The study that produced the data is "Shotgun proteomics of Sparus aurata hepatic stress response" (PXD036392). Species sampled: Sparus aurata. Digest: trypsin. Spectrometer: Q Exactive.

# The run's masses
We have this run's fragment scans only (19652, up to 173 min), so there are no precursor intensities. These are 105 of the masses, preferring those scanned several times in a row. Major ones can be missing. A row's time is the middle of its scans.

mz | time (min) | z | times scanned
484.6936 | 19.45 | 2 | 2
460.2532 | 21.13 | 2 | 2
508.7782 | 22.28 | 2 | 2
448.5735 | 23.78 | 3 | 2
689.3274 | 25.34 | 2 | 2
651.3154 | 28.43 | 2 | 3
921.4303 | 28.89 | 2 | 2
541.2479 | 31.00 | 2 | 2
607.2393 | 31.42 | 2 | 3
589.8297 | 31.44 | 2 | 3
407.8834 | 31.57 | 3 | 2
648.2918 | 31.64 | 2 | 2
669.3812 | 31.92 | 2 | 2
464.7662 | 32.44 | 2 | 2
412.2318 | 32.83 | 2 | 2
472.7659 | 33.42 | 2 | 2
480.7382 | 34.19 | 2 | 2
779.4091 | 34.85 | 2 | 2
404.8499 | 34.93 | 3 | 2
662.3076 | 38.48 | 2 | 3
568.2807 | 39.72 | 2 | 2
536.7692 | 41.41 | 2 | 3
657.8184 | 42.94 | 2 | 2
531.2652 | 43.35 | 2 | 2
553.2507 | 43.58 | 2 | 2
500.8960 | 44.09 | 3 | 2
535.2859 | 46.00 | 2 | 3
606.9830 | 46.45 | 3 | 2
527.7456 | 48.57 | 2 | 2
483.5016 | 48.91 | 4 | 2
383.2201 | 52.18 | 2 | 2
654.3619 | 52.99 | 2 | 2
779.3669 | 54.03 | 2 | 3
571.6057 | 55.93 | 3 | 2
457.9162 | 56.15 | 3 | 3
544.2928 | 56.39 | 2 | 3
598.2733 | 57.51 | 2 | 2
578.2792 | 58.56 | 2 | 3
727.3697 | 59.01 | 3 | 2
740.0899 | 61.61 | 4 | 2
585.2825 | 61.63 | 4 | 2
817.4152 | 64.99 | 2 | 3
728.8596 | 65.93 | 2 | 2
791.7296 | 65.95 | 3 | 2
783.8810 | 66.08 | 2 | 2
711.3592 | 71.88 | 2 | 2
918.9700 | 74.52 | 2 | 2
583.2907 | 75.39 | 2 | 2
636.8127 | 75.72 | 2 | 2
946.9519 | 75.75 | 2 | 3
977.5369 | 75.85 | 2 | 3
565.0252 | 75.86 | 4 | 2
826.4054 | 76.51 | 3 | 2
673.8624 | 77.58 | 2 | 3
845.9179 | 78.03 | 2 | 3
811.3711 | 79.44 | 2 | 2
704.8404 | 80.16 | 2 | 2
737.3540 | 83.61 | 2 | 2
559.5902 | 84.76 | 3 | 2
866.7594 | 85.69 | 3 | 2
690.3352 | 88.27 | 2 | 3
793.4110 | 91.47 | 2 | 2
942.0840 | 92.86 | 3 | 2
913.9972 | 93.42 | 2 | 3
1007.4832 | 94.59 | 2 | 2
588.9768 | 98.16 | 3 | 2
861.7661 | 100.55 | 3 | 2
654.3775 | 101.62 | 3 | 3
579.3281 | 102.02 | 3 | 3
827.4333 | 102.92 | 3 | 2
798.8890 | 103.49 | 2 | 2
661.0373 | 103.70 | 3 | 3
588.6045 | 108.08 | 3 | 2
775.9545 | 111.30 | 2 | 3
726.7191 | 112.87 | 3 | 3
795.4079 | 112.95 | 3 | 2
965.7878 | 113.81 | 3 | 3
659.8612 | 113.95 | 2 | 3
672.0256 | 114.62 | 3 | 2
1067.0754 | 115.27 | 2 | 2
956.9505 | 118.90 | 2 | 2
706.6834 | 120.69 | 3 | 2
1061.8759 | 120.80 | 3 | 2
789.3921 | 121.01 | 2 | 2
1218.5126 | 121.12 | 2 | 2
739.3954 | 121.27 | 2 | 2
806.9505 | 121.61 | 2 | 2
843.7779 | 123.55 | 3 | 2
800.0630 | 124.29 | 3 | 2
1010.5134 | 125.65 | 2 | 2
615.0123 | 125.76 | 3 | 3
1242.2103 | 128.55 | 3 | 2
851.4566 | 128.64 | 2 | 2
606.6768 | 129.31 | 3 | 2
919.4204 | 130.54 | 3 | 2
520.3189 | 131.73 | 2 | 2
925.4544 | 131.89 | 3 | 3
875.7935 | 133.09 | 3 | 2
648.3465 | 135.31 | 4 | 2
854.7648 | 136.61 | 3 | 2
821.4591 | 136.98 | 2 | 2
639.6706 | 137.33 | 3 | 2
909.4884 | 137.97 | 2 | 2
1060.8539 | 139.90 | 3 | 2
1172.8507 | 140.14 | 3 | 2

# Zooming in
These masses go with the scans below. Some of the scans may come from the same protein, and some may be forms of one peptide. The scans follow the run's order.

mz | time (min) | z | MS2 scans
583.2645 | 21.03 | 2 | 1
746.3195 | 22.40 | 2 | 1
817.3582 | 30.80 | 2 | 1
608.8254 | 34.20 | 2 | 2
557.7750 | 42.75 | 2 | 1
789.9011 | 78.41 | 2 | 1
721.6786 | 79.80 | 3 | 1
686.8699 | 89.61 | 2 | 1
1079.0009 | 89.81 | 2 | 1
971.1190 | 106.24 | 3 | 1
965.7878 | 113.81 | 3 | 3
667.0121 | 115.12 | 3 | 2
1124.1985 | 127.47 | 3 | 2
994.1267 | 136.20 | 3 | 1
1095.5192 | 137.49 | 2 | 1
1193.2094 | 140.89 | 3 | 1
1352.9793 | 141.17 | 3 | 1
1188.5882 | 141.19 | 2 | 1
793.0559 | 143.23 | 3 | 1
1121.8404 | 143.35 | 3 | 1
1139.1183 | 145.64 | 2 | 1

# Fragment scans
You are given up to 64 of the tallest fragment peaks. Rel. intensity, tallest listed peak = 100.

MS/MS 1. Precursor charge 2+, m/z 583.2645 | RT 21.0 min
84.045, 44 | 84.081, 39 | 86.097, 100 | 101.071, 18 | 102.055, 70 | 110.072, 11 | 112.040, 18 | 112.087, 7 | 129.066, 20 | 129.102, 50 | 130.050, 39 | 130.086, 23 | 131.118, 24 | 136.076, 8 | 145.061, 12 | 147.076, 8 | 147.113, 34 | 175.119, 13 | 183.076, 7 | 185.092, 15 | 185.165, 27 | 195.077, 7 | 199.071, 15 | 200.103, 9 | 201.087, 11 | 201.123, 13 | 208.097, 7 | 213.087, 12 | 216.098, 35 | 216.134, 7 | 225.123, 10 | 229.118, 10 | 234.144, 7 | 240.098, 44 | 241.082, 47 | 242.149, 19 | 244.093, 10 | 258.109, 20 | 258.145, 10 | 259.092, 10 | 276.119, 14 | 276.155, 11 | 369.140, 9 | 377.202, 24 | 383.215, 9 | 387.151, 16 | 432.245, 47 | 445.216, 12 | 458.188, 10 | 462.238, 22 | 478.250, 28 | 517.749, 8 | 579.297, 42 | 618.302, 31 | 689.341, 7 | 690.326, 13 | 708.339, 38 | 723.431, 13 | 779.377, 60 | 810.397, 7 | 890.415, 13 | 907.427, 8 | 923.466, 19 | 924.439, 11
Fragment assignments:
* 84.045 = Imm-E-H2O
* 84.081 = Imm-K-NH3
* 101.071 = Imm-Q
* 102.055 = a1
* 129.102 = y1-H2O
* 130.050 = b1
* 130.086 = y1-NH3
* 147.113 = y1
* 241.082 = b2-H2O
* 258.145 = y2-H2O
* 259.092 = b2
* 276.155 = y2
* 369.140 = b3-H2O
* 377.202 = y3
* 387.151 = b3
* 445.216 = y8-H2O 2+
* 458.188 = b4
* 478.250 = y4
* 579.297 = y5
* 690.326 = y6-H2O
* 708.339 = y6
* 779.377 = y7
* 890.415 = y8-NH3
* 907.427 = y8
Top candidate: (ac)-SEQAETTTEK
Match probability: 99%
Source protein: Heterogeneous nuclear ribonucleoprotein M (HNRNPM, A0A671YYM3)

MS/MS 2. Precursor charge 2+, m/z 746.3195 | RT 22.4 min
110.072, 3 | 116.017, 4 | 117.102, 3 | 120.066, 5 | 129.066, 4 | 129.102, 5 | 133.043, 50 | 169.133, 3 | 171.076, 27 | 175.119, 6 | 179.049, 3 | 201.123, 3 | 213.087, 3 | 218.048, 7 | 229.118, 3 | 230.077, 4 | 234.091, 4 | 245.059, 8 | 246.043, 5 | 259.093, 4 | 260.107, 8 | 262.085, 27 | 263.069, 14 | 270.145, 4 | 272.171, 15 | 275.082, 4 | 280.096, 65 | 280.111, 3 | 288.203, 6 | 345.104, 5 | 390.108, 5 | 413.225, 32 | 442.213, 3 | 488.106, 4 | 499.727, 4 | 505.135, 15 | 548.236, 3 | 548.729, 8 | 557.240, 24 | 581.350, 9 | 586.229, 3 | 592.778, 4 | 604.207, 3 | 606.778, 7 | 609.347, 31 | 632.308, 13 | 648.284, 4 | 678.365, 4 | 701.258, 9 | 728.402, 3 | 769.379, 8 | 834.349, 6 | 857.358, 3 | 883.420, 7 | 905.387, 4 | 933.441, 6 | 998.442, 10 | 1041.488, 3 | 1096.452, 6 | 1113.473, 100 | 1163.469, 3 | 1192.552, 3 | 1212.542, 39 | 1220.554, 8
Fragment assignments:
* 120.066 = y1
* 129.066 = b2
* 133.043 = Imm-C(cam)
* 230.077 = internal ND
* 260.107 = internal VC(cam)
* 262.085 = y2-H2O
* 275.082 = internal C(cam)N
* 280.096 = y2
* 345.104 = internal NDD
* 390.108 = internal C(cam)ND
* 413.225 = b4
* 442.213 = b8 2+
* 499.727 = b9 2+
* 505.135 = internal C(cam)NDD
* 548.236 = b10-H2O 2+
* 548.729 = b10-NH3 2+
* 557.240 = b10 2+
* 581.350 = a6
* 586.229 = internal PVC(cam)ND
* 606.778 = b11 2+
* 609.347 = b6
* 701.258 = internal PVC(cam)NDD
* 769.379 = b7
* 883.420 = b8
* 998.442 = b9
* 1096.452 = b10-NH3
* 1113.473 = b10
* 1212.542 = b11
Top candidate: AGQRPVC(cam)NDDVC(cam)T
Match probability: 99%
Source protein: Prostamide/prostaglandin F synthase (prxl2b, A0A671W319)

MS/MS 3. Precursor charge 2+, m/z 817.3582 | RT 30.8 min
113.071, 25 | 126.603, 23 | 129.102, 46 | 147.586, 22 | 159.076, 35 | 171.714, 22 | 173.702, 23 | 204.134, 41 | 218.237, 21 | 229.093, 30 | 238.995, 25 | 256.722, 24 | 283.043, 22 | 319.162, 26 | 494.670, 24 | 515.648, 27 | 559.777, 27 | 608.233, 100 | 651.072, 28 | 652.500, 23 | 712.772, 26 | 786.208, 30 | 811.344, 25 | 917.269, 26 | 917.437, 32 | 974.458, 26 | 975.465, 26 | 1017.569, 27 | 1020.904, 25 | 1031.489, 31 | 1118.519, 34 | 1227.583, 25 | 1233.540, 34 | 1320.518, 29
Fragment assignments:
* 129.102 = y1-H2O
* 159.076 = b2
* 204.134 = y2
* 319.162 = y3
* 608.233 = y5
* 917.437 = y8
* 974.458 = y9
* 975.465 = y9 M+1
* 1031.489 = y10
* 1118.519 = y11
* 1233.540 = y12
Top candidate: GTGQGDSGGPLVC(cam)EDGK
Match probability: 99%
Source protein: trypsin (si:ch211-212d10.1, A0A671UG77)

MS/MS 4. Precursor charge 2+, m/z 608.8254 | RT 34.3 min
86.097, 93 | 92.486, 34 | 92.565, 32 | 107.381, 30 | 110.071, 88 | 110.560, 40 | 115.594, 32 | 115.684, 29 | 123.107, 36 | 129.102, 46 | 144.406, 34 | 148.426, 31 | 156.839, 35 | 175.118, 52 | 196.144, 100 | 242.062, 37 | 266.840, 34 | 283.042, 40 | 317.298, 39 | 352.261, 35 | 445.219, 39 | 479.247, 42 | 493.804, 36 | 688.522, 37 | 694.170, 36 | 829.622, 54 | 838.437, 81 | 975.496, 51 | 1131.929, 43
Fragment assignments: no ion series assigned
Top candidate: no peptide assigned

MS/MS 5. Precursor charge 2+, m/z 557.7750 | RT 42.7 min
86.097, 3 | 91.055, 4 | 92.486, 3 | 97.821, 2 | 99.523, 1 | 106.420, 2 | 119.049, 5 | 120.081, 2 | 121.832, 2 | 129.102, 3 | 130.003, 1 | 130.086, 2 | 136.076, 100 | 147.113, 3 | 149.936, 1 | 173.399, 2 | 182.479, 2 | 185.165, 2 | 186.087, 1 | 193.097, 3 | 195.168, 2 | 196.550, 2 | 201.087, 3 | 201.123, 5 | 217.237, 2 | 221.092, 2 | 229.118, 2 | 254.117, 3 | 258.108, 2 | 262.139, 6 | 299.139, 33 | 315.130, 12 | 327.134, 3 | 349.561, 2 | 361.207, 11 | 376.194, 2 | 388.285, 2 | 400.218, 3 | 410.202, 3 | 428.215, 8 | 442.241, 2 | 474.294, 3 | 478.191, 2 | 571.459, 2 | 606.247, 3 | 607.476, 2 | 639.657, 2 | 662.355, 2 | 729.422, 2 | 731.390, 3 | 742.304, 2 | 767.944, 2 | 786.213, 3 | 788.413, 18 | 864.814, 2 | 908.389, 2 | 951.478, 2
Fragment assignments:
* 86.097 = Imm-L/I
* 129.102 = y1-H2O
* 130.086 = y1-NH3
* 136.076 = Imm-Y
* 147.113 = y1
* 186.087 = internal GGA
* 193.097 = internal YG-CO
* 201.087 = internal AE
* 221.092 = internal YG
* 258.108 = internal GAE
* 262.139 = y2
* 299.139 = a2
* 315.130 = internal GGAE
* 327.134 = b2
* 361.207 = y3
* 474.294 = y4
* 731.390 = y7
* 788.413 = y8
* 951.478 = y9
Top candidate: YYGGAEIVDK
Match probability: 99%
Source protein: Serine hydroxymethyltransferase (SHMT2, A0A671VP96)

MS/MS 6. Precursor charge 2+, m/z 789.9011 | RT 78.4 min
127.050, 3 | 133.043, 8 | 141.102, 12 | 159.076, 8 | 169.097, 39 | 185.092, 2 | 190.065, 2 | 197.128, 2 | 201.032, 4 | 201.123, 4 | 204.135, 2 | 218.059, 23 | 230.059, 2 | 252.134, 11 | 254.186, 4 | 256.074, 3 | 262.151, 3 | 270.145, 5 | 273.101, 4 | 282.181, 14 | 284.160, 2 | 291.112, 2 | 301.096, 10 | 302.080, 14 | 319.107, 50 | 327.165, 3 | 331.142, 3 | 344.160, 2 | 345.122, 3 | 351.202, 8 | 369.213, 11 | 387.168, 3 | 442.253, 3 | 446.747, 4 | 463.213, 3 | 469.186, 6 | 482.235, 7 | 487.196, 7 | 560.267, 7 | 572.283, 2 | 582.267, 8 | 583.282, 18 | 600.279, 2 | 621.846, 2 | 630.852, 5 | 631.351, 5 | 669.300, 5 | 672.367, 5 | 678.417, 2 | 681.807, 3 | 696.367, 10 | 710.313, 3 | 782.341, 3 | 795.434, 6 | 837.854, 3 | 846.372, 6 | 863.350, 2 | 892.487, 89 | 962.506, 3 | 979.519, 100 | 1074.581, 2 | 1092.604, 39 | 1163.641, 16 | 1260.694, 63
Fragment assignments: no ion series assigned
Top candidate: none found

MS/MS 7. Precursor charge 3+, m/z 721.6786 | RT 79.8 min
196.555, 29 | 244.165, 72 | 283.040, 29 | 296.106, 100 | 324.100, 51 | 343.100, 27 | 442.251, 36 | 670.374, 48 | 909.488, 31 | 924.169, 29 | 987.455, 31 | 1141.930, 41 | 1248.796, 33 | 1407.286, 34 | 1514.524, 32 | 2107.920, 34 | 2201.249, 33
Fragment assignments:
* 244.165 = y2
* 296.106 = a2
* 324.100 = b2
* 670.374 = y6
Top candidate: C(cam)YITSQNHGFAVDPDTLPK
Match probability: 60%
Source protein: Multifunctional protein CAD (CAD, A0A671UBA5), if the peptide is right

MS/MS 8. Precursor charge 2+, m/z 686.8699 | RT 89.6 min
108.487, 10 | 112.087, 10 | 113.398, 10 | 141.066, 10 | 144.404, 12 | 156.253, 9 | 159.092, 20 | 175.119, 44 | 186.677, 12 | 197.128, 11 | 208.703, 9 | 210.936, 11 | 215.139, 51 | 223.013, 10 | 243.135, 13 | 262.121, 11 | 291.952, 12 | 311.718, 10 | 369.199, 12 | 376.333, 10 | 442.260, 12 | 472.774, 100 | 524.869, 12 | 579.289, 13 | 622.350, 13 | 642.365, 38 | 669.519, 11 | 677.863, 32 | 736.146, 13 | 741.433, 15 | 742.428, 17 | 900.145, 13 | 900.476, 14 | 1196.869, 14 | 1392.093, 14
Fragment assignments: no ion series assigned
Top candidate: no confident match

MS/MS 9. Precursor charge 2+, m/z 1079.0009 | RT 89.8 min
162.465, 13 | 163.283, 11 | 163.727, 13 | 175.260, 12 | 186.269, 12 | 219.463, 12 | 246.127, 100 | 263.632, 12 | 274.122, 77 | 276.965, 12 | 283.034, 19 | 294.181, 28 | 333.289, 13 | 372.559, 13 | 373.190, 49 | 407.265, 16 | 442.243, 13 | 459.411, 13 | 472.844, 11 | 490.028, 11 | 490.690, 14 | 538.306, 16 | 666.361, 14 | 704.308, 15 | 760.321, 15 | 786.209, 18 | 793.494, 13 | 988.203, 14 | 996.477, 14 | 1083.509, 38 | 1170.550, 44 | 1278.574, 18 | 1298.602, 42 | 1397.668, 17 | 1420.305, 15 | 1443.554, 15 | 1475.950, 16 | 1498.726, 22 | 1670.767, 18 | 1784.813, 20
Fragment assignments:
* 246.127 = a2
* 274.122 = b2
* 294.181 = y2
* 373.190 = b3
* 407.265 = y3
* 538.306 = y4
* 666.361 = y5
* 760.321 = b7
* 996.477 = y8
* 1083.509 = y9
* 1170.550 = y10
* 1298.602 = y11
* 1397.668 = y12
* 1498.726 = y13
* 1670.767 = y15
* 1784.813 = y16
Top candidate: C(cam)LVNGDTVQSSNTDQMIFK
Match probability: 99%
Source protein: Fumarylacetoacetate hydrolase domain containing 2A (FAHD2A, A0A671U587)

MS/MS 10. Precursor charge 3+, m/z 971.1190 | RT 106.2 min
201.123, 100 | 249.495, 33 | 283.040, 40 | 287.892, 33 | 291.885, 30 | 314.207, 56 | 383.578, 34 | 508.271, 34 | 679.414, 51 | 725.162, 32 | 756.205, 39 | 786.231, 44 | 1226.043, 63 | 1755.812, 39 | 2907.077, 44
Fragment assignments:
* 201.123 = b2
* 314.207 = b3
* 679.414 = y6
* 1226.043 = y21 2+
Top candidate: SLLFTGEGESPC(cam)C(cam)M(ox)VDNYRPPQPLK
Match probability: 60%
Source protein: Carbonic anhydrase (cahz, A0A671VMP8), if the peptide is right

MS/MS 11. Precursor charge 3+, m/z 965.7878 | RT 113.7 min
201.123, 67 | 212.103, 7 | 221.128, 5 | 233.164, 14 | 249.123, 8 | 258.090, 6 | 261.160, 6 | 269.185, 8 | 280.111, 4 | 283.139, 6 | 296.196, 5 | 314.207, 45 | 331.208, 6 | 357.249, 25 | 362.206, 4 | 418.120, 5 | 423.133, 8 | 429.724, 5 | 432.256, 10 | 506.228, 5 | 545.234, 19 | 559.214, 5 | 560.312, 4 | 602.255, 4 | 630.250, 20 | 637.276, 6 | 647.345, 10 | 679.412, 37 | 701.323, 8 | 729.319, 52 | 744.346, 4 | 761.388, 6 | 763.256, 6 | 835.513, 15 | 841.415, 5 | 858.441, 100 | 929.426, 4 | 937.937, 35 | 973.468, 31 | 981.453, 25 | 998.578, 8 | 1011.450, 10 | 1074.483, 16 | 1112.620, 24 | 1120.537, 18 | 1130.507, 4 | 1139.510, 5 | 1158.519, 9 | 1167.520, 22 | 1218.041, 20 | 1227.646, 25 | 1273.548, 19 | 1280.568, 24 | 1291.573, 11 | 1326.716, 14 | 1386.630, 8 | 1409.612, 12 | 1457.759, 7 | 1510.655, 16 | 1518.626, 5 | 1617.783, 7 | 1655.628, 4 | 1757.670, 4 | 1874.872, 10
Fragment assignments:
* 201.123 = b2
* 221.128 = internal FT-CO
* 233.164 = internal LF-CO
* 249.123 = internal FT
* 258.090 = internal PC(cam)
* 261.160 = internal LF
* 296.196 = b3-H2O
* 314.207 = b3
* 357.249 = y3
* 362.206 = internal LFT
* 418.120 = internal PC(cam)C(cam)
* 679.412 = y6
* 763.256 = internal PC(cam)C(cam)MVD
* 835.513 = y7
* 929.426 = y15-NH3 2+
* 937.937 = y15 2+
* 981.453 = y16 2+
* 998.578 = y8
* 1074.483 = y18 2+
* 1112.620 = y9
* 1158.519 = y20-H2O 2+
* 1167.520 = y20 2+
* 1218.041 = y21 2+
* 1227.646 = y10
* 1291.573 = y22 2+
* 1326.716 = y11
* 1457.759 = y12
* 1617.783 = y13
* 1874.872 = y15
Top candidate: SLLFTGEGESPC(cam)C(cam)MVDNYRPPQPLK
Match probability: 99%
Source protein: Carbonic anhydrase (cahz, A0A671VMP8)

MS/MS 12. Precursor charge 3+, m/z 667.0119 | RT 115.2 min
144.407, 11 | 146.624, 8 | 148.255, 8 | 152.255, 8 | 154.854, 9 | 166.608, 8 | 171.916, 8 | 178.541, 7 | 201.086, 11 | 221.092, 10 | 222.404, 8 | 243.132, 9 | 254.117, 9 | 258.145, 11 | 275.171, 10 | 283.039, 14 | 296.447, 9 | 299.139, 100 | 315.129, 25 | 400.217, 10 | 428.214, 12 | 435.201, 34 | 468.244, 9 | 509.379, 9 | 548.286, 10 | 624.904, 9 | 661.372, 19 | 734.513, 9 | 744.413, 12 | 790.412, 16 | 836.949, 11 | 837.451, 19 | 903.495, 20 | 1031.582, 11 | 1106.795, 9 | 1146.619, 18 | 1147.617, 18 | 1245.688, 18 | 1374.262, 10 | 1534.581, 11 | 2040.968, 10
Against scan 5, this peptide measures about 884.48 Da heavier. Moved by the same mass: scan 5's y1 to 1031.582 (y8 here), y2 to 1146.619 (y9 here), y3 to 1245.688 (y10 here).
Fragment assignments:
* 201.086 = internal AE
* 221.092 = internal YG
* 243.132 = internal EI
* 258.145 = y2-NH3
* 275.171 = y2
* 299.139 = a2
* 315.129 = internal GGAE
* 435.201 = y3
* 548.286 = y4
* 661.372 = y5
* 744.413 = y12 2+
* 790.412 = y6
* 836.949 = y15 2+
* 837.451 = y15 2+ M+1
* 903.495 = y7
* 1031.582 = y8
* 1146.619 = y9
* 1147.617 = y9 M+1
* 1245.688 = y10
Top candidate: YYGGAEIVDKIELLC(cam)QK
Match probability: 99%
Source protein: Serine hydroxymethyltransferase (SHMT2, A0A671VP96)

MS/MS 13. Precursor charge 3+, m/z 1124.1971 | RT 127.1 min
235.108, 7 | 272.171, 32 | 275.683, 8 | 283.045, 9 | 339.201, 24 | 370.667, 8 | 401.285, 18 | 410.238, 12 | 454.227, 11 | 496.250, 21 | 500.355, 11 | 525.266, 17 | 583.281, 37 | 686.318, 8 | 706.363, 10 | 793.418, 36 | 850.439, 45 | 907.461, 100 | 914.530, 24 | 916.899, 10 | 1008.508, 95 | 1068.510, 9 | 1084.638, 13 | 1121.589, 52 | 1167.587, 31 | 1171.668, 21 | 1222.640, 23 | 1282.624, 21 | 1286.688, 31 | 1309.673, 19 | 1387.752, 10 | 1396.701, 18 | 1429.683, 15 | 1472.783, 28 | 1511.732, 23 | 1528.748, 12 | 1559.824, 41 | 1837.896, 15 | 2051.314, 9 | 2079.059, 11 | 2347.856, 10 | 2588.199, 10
Fragment assignments:
* 235.108 = internal SF
* 496.250 = y4
* 583.281 = y5
* 706.363 = b7
* 793.418 = y7
* 850.439 = y8
* 907.461 = y9
* 1008.508 = y10
* 1068.510 = b10
* 1121.589 = y11
* 1167.587 = b11
* 1222.640 = y12
* 1282.624 = b12
* 1309.673 = y13
* 1396.701 = y14
* 1429.683 = b13
* 1511.732 = y15
* 1528.748 = b14
Top candidate: GILNNGHSFQVDFVDDTDSSTLTGGPISGTYR
Match probability: 99%
Source protein: Carbonic anhydrase (cahz, A0A671VMP8)

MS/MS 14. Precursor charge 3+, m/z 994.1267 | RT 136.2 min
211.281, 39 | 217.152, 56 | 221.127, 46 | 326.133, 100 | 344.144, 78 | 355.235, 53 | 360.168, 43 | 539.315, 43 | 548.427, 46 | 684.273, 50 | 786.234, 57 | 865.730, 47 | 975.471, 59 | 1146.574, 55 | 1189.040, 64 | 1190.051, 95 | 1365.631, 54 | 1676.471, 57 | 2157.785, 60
Fragment assignments:
* 326.133 = b3-H2O
* 344.144 = b3
* 975.471 = y8
* 1189.040 = y21 2+
Top candidate: EVDFIGAAEAC(cam)RGEINSWVEQQTENK
Match probability: 60%
Source protein: Leukocyte elastase inhibitor (SERPINB1, A0A671VW89), if the peptide is right

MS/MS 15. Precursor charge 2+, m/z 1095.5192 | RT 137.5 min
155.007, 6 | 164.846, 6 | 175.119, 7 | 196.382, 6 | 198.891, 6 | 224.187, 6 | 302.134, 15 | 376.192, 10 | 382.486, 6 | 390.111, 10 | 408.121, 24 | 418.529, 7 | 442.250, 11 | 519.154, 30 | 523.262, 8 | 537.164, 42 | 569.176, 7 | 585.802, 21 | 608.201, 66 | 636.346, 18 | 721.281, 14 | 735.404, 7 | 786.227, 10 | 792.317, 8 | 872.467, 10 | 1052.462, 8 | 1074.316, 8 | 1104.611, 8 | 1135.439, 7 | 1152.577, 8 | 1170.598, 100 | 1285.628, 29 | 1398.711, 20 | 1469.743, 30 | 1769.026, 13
Fragment assignments:
* 175.119 = y1
* 302.134 = internal TEA
* 376.192 = y3
* 390.111 = b3-H2O
* 408.121 = b3
* 519.154 = b4-H2O
* 523.262 = y4
* 537.164 = b4
* 585.802 = y10 2+
* 608.201 = b5
* 636.346 = y5
* 721.281 = b6
* 735.404 = y6
* 792.317 = b7
* 872.467 = y7
* 1152.577 = y10-H2O
* 1170.598 = y10
* 1285.628 = y11
* 1398.711 = y12
* 1469.743 = y13
Top candidate: C(pyrocam)YTEALALDPSNHVLFSNR
Match probability: 70%
Source protein: Stress-induced-phosphoprotein 1 (STIP1, A0A671U2K8), if the peptide is right

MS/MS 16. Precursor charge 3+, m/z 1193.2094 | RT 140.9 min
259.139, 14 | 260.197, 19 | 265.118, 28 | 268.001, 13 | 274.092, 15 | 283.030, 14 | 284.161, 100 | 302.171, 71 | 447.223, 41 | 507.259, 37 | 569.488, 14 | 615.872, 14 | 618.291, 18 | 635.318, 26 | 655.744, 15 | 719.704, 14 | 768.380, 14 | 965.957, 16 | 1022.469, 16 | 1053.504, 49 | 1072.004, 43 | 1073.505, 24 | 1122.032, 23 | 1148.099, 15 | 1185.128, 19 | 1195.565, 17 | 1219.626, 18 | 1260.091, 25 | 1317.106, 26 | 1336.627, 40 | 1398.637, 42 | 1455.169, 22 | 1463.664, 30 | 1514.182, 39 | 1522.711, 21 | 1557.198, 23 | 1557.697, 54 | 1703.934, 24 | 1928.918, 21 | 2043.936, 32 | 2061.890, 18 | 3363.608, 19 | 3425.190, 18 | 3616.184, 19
Fragment assignments:
* 260.197 = y2
* 265.118 = internal TY
* 284.161 = b3-H2O
* 302.171 = b3
* 447.223 = b4-H2O
* 507.259 = y4
* 618.291 = y5-NH3
* 635.318 = y5
* 1022.469 = y17 2+
* 1053.504 = y9
* 1072.004 = y18 2+
* 1317.106 = y22 2+
* 1336.627 = y12
* 1398.637 = y23 2+
* 1522.711 = y13
* 1557.198 = y26 2+
* 1557.697 = y26 2+ M+1
* 1928.918 = y16
* 2043.936 = y17
Top candidate: SLTYSTEYDEFVVDSYRWPADSMTVQSC(cam)KL
Match probability: 90%
Source protein: Malic enzyme (ME1, A0A671WGN2)

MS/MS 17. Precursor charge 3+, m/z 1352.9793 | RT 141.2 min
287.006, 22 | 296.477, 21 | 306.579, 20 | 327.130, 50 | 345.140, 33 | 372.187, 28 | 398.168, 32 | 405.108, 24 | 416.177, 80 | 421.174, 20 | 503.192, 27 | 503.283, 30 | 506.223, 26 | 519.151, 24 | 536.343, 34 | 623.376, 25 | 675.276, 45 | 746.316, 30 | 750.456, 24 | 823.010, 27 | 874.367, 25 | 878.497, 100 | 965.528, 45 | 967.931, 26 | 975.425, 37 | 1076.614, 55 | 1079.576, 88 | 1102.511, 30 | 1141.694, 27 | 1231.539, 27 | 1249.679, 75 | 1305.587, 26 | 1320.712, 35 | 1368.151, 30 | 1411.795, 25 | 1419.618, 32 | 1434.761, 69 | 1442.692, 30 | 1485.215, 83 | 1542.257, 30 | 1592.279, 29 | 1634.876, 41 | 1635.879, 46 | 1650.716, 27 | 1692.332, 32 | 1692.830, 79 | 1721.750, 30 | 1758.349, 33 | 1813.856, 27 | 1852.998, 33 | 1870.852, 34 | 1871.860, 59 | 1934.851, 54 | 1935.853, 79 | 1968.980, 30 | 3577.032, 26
Fragment assignments:
* 327.130 = b4-H2O
* 345.140 = b4
* 372.187 = internal TAAQ
* 398.168 = b5-H2O
* 416.177 = b5
* 421.174 = internal DFAS
* 506.223 = internal PSASY
* 536.343 = y4
* 623.376 = y5
* 675.276 = b7
* 746.316 = b8
* 874.367 = b9
* 878.497 = y8
* 965.528 = y9
* 975.425 = b10
* 1079.576 = y10
* 1249.679 = y12
* 1305.587 = b13-NH3
* 1320.712 = y13
* 1368.151 = y27 2+
* 1434.761 = y14
* 1485.215 = y29 2+
* 1592.279 = y31 2+
* 1634.876 = y16
* 1635.879 = y16 M+1
* 1852.998 = y18
Top candidate: GDTAAQMAQTLSFGC(cam)GEGVHADFASLNAGINSPSASYILK
Match probability: 90%
Source protein: Leukocyte elastase inhibitor (SERPINB1, A0A671VW89)

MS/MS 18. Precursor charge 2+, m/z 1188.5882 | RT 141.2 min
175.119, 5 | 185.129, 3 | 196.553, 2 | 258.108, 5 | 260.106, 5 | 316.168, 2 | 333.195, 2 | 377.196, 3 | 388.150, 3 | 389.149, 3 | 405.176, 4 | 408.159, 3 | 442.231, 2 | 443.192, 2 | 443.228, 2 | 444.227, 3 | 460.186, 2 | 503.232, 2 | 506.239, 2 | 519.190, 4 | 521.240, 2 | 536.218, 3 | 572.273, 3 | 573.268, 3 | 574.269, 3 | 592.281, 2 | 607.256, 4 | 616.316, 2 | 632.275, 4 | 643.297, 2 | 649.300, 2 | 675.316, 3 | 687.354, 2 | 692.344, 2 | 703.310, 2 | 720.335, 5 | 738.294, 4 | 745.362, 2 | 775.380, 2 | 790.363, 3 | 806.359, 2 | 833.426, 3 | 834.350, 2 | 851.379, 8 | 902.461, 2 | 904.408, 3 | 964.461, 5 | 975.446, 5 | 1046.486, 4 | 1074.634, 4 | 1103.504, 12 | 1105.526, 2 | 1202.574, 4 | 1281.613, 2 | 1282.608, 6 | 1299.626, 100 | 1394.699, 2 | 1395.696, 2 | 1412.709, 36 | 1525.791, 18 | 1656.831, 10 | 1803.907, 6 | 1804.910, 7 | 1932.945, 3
Fragment assignments:
* 175.119 = y1
* 185.129 = b2
* 258.108 = internal QE
* 260.106 = internal MQ
* 316.168 = b3
* 377.196 = y3
* 389.149 = internal MQE
* 405.176 = internal QEF
* 408.159 = internal EFM
* 444.227 = b4
* 460.186 = internal AMQE
* 506.239 = y4
* 521.240 = internal EFMI
* 536.218 = internal MQEF
* 573.268 = b5
* 643.297 = y5
* 692.344 = a6
* 703.310 = b6-NH3
* 720.335 = b6
* 790.363 = y6
* 834.350 = b7-NH3
* 851.379 = b7
* 902.461 = y16 2+
* 904.408 = y7
* 964.461 = b8
* 975.446 = y8
* 1046.486 = y9
* 1103.504 = y10
* 1202.574 = y11
* 1281.613 = y12-H2O
* 1282.608 = y12-NH3
* 1299.626 = y12
* 1394.699 = y13-H2O
* 1395.696 = y13-H2O M+1
* 1412.709 = y13
* 1525.791 = y14
* 1656.831 = y15
* 1803.907 = y16
* 1804.910 = y16 M+1
* 1932.945 = y17
Top candidate: LAMQEFMILPVGAANFHEAMR
Match probability: 99%
Source protein: Beta-enolase (ENO3, A0A671TWN1)

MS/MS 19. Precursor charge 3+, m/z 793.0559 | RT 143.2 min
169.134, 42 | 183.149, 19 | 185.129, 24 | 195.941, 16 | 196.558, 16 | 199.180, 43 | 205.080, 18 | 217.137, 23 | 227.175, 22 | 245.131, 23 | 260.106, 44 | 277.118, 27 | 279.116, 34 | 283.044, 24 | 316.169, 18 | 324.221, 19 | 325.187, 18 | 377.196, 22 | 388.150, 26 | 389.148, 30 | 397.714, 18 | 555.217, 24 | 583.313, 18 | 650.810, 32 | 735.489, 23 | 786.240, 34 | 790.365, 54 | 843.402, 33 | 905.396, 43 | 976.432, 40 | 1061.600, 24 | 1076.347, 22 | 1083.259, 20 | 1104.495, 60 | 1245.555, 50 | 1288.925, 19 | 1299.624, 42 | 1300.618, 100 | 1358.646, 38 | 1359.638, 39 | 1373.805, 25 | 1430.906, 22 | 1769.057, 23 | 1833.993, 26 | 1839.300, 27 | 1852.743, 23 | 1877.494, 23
Against scan 18, the neutral mass is about 0.98 Da heavier. The peaks in common include that scan's b2, b3, y3 and y6. Moved by the same mass: that scan's y7 to 905.396, y8 to 976.432, y10 to 1104.495, y12 to 1300.618.
Fragment assignments:
* 185.129 = b2
* 316.169 = b3
* 325.187 = internal PVGA
* 377.196 = y3
* 389.148 = internal MQE
* 650.810 = y12 2+
* 790.365 = y6
* 905.396 = y7
* 976.432 = y8
* 1104.495 = y10
* 1300.618 = y12
Top candidate: LAMQEFMILPVGAAN(deam)FHEAMR
Match probability: 90%
Source protein: Beta-enolase (ENO3, A0A671TWN1)

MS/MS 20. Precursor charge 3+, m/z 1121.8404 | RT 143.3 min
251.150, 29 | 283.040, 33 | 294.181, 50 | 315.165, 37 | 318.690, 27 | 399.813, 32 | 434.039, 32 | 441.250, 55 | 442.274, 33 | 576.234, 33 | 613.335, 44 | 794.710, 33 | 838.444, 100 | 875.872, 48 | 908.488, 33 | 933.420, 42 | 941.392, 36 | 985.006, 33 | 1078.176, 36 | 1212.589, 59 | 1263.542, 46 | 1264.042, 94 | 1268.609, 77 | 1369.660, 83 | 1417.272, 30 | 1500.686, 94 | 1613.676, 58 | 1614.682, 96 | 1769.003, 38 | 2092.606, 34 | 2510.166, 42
Fragment assignments:
* 251.150 = internal LH
* 294.181 = y2
* 315.165 = b3
* 441.250 = y3
* 613.335 = y5
* 838.444 = y7
* 875.872 = b15 2+
* 941.392 = b8
* 1263.542 = b22 2+
* 1264.042 = b22 2+ M+1
* 1268.609 = y11
* 1369.660 = y12
* 1500.686 = y13
* 1613.676 = b14
* 1614.682 = b14 M+1
Top candidate: KADC(cam)TFSMSDEDLLHLMTGQMNPQTAFFK
Match probability: 90%
Source protein: Sterol carrier protein 2 (SCP2, A0A671V0N2)

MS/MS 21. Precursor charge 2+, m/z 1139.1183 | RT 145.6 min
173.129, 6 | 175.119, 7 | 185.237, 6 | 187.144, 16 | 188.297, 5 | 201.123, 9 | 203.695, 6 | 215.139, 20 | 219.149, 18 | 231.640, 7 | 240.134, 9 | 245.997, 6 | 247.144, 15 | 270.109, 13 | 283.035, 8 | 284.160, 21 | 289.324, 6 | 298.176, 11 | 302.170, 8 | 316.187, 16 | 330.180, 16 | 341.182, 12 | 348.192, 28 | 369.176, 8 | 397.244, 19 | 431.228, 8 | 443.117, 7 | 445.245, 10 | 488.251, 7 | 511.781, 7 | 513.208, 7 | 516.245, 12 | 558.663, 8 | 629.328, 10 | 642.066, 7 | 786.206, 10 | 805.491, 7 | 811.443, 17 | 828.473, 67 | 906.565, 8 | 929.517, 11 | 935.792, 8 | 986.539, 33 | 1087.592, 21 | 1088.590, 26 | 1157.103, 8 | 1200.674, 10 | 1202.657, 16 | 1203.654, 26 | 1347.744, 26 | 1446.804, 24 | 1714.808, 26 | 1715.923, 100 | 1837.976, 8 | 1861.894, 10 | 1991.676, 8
Fragment assignments:
* 173.129 = internal VT-CO
* 175.119 = y1
* 187.144 = internal TL-CO
* 201.123 = internal VT
* 215.139 = internal TL
* 219.149 = a2
* 247.144 = b2
* 270.109 = internal PGD
* 298.176 = internal TLT-H2O
* 316.187 = internal TLT
* 330.180 = b3-H2O
* 348.192 = b3
* 369.176 = internal PGDV
* 516.245 = internal PGDVF
* 629.328 = internal PGDVFL
* 811.443 = y8-NH3
* 828.473 = y8
* 929.517 = y9
* 986.539 = y10
* 1087.592 = y11
* 1088.590 = y11 M+1
* 1200.674 = y12
* 1347.744 = y13
* 1446.804 = y14
* 1715.923 = y17
Top candidate: FVTLTPGDVFLTGTPPGVGVFR
Match probability: 99%
Source protein: Fumarylacetoacetate hydrolase domain containing 2A (FAHD2A, A0A671U587)

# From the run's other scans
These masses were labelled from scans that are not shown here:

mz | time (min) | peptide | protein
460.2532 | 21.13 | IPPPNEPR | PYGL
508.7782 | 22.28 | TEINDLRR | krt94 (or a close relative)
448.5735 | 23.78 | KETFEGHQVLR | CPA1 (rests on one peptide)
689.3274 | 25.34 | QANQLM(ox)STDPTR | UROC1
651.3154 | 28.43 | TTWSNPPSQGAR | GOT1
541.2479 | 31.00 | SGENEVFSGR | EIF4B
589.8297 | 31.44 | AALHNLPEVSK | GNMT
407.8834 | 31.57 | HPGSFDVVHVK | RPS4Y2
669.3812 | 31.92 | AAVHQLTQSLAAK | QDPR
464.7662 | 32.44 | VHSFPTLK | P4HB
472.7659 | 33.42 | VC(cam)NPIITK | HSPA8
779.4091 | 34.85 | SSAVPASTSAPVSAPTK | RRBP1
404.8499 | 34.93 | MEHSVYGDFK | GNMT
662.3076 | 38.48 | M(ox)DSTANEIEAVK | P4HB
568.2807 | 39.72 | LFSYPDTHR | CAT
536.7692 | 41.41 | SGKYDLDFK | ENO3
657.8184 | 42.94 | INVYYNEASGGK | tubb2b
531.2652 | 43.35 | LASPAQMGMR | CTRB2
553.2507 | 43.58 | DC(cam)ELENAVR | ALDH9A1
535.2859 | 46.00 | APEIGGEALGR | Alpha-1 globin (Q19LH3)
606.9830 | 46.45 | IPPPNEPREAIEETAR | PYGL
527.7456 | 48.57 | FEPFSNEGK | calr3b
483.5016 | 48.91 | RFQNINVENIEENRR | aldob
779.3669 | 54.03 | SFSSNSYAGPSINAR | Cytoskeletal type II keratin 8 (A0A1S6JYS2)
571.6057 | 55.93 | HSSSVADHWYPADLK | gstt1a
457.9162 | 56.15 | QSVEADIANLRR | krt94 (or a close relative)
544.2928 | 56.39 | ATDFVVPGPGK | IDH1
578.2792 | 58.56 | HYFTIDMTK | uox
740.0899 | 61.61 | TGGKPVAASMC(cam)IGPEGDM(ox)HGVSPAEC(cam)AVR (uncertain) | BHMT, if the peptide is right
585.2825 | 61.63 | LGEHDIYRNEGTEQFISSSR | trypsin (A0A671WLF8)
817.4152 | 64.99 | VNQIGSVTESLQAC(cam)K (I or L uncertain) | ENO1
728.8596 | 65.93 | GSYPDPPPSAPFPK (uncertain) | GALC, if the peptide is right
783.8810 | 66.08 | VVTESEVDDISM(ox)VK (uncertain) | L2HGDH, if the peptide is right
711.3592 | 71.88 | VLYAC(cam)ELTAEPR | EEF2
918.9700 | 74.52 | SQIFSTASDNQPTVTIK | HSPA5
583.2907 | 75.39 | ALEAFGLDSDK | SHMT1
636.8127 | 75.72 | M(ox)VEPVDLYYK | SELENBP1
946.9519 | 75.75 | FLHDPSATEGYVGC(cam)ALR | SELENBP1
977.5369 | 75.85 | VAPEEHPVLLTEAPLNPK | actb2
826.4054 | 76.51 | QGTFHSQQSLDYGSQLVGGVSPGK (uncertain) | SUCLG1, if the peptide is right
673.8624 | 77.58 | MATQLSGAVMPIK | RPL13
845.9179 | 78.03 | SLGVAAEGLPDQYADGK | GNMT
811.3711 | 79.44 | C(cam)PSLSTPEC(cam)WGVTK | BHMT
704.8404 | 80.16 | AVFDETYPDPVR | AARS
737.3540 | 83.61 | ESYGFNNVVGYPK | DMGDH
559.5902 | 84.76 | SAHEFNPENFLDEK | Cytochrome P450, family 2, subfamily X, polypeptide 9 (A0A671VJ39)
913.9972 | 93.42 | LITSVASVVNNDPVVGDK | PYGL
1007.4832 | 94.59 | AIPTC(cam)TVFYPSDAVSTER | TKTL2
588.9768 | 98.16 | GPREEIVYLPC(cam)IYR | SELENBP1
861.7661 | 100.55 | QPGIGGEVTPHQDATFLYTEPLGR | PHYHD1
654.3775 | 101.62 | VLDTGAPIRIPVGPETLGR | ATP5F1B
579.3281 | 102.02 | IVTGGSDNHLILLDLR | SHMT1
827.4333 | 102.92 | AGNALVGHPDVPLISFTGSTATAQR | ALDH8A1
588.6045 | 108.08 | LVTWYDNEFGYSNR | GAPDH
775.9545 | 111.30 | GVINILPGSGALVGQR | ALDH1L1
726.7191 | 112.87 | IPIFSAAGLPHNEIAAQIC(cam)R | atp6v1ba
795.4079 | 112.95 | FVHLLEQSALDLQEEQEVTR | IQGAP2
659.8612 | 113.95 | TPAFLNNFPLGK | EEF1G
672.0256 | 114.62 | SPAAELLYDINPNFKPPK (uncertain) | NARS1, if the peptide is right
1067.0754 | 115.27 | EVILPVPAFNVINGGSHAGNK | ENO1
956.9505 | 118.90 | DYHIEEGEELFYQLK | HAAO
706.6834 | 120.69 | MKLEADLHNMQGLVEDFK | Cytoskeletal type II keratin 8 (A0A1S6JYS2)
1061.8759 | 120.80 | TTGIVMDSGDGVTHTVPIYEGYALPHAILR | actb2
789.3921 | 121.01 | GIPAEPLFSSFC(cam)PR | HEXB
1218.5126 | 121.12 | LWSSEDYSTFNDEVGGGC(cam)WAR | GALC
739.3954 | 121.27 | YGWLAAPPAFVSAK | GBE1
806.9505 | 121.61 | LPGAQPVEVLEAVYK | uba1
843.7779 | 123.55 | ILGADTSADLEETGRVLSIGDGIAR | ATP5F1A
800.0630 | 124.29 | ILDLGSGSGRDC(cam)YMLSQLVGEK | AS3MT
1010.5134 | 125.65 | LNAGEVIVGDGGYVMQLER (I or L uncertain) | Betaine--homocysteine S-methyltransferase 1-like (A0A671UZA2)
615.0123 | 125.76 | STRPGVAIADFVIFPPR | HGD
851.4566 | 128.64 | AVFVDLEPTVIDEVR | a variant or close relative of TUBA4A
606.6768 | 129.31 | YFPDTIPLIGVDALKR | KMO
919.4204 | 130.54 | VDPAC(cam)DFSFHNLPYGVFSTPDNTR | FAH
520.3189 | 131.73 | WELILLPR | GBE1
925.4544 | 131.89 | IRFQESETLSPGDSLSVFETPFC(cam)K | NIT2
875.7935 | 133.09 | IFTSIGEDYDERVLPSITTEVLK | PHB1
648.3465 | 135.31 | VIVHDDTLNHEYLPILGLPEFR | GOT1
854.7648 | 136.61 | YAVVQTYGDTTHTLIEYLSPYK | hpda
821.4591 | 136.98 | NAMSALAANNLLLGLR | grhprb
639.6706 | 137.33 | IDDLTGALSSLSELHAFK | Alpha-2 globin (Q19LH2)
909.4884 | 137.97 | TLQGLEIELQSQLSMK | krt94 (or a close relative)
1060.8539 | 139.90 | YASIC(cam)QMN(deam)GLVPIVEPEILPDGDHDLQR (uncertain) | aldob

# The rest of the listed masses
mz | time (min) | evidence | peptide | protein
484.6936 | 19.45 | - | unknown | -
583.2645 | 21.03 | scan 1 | (ac)-SEQAETTTEK | HNRNPM
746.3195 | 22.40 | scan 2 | AGQRPVC(cam)NDDVC(cam)T | prxl2b
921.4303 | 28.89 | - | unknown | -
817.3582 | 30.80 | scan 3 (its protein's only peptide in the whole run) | GTGQGDSGGPLVC(cam)EDGK | si:ch211-212d10.1 (rests on one peptide)
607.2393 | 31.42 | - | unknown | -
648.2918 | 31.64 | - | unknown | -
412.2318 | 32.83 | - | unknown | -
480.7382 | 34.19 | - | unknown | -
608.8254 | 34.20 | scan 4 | unknown | -
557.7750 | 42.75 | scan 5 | YYGGAEIVDK | SHMT2
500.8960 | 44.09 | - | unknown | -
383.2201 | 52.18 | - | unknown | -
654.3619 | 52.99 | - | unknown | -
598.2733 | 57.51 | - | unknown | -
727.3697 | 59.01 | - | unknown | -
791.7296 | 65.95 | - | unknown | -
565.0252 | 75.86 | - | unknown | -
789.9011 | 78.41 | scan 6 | unknown | -
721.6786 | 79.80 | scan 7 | C(cam)YITSQNHGFAVDPDTLPK (uncertain) | CAD, if the peptide is right
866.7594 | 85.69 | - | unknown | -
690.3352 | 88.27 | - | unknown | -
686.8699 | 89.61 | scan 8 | unknown | -
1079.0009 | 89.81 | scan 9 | C(cam)LVNGDTVQSSNTDQMIFK | FAHD2A
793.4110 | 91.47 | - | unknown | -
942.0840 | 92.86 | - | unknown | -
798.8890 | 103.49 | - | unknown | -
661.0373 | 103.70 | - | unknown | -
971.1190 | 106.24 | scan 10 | SLLFTGEGESPC(cam)C(cam)M(ox)VDNYRPPQPLK (uncertain) | cahz, if the peptide is right
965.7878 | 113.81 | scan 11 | SLLFTGEGESPC(cam)C(cam)MVDNYRPPQPLK | cahz
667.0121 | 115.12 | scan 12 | YYGGAEIVDKIELLC(cam)QK | SHMT2
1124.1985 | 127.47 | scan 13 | GILNNGHSFQVDFVDDTDSSTLTGGPISGTYR | cahz
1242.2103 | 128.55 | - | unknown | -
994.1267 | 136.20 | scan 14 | EVDFIGAAEAC(cam)RGEINSWVEQQTENK (uncertain) | SERPINB1, if the peptide is right
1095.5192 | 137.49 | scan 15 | C(pyrocam)YTEALALDPSNHVLFSNR (uncertain) | STIP1, if the peptide is right
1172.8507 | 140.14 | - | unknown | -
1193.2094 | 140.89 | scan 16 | SLTYSTEYDEFVVDSYRWPADSMTVQSC(cam)KL | ME1
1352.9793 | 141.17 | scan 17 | GDTAAQMAQTLSFGC(cam)GEGVHADFASLNAGINSPSASYILK | SERPINB1
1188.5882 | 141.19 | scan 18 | LAMQEFMILPVGAANFHEAMR | ENO3
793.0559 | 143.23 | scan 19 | LAMQEFMILPVGAAN(deam)FHEAMR | ENO3
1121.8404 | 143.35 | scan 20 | KADC(cam)TFSMSDEDLLHLMTGQMNPQTAFFK | SCP2
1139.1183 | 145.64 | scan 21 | FVTLTPGDVFLTGTPPGVGVFR | FAHD2A

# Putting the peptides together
- Scans 5 and 12: 2 peptides of Serine hydroxymethyltransferase (SHMT2, A0A671VP96). These scans cover residues 152-168 of its 550 residues.
- Scans 9 and 21: 2 peptides of Fumarylacetoacetate hydrolase domain containing 2A (FAHD2A, A0A671U587). These scans cover residues 263-281 and 292-313 of its 340 residues.
- Scans 11 and 13: 2 peptides of Carbonic anhydrase (cahz, A0A671VMP8). These scans cover residues 58-89 and 227-251 of its 273 residues. Scan 10 may belong here too.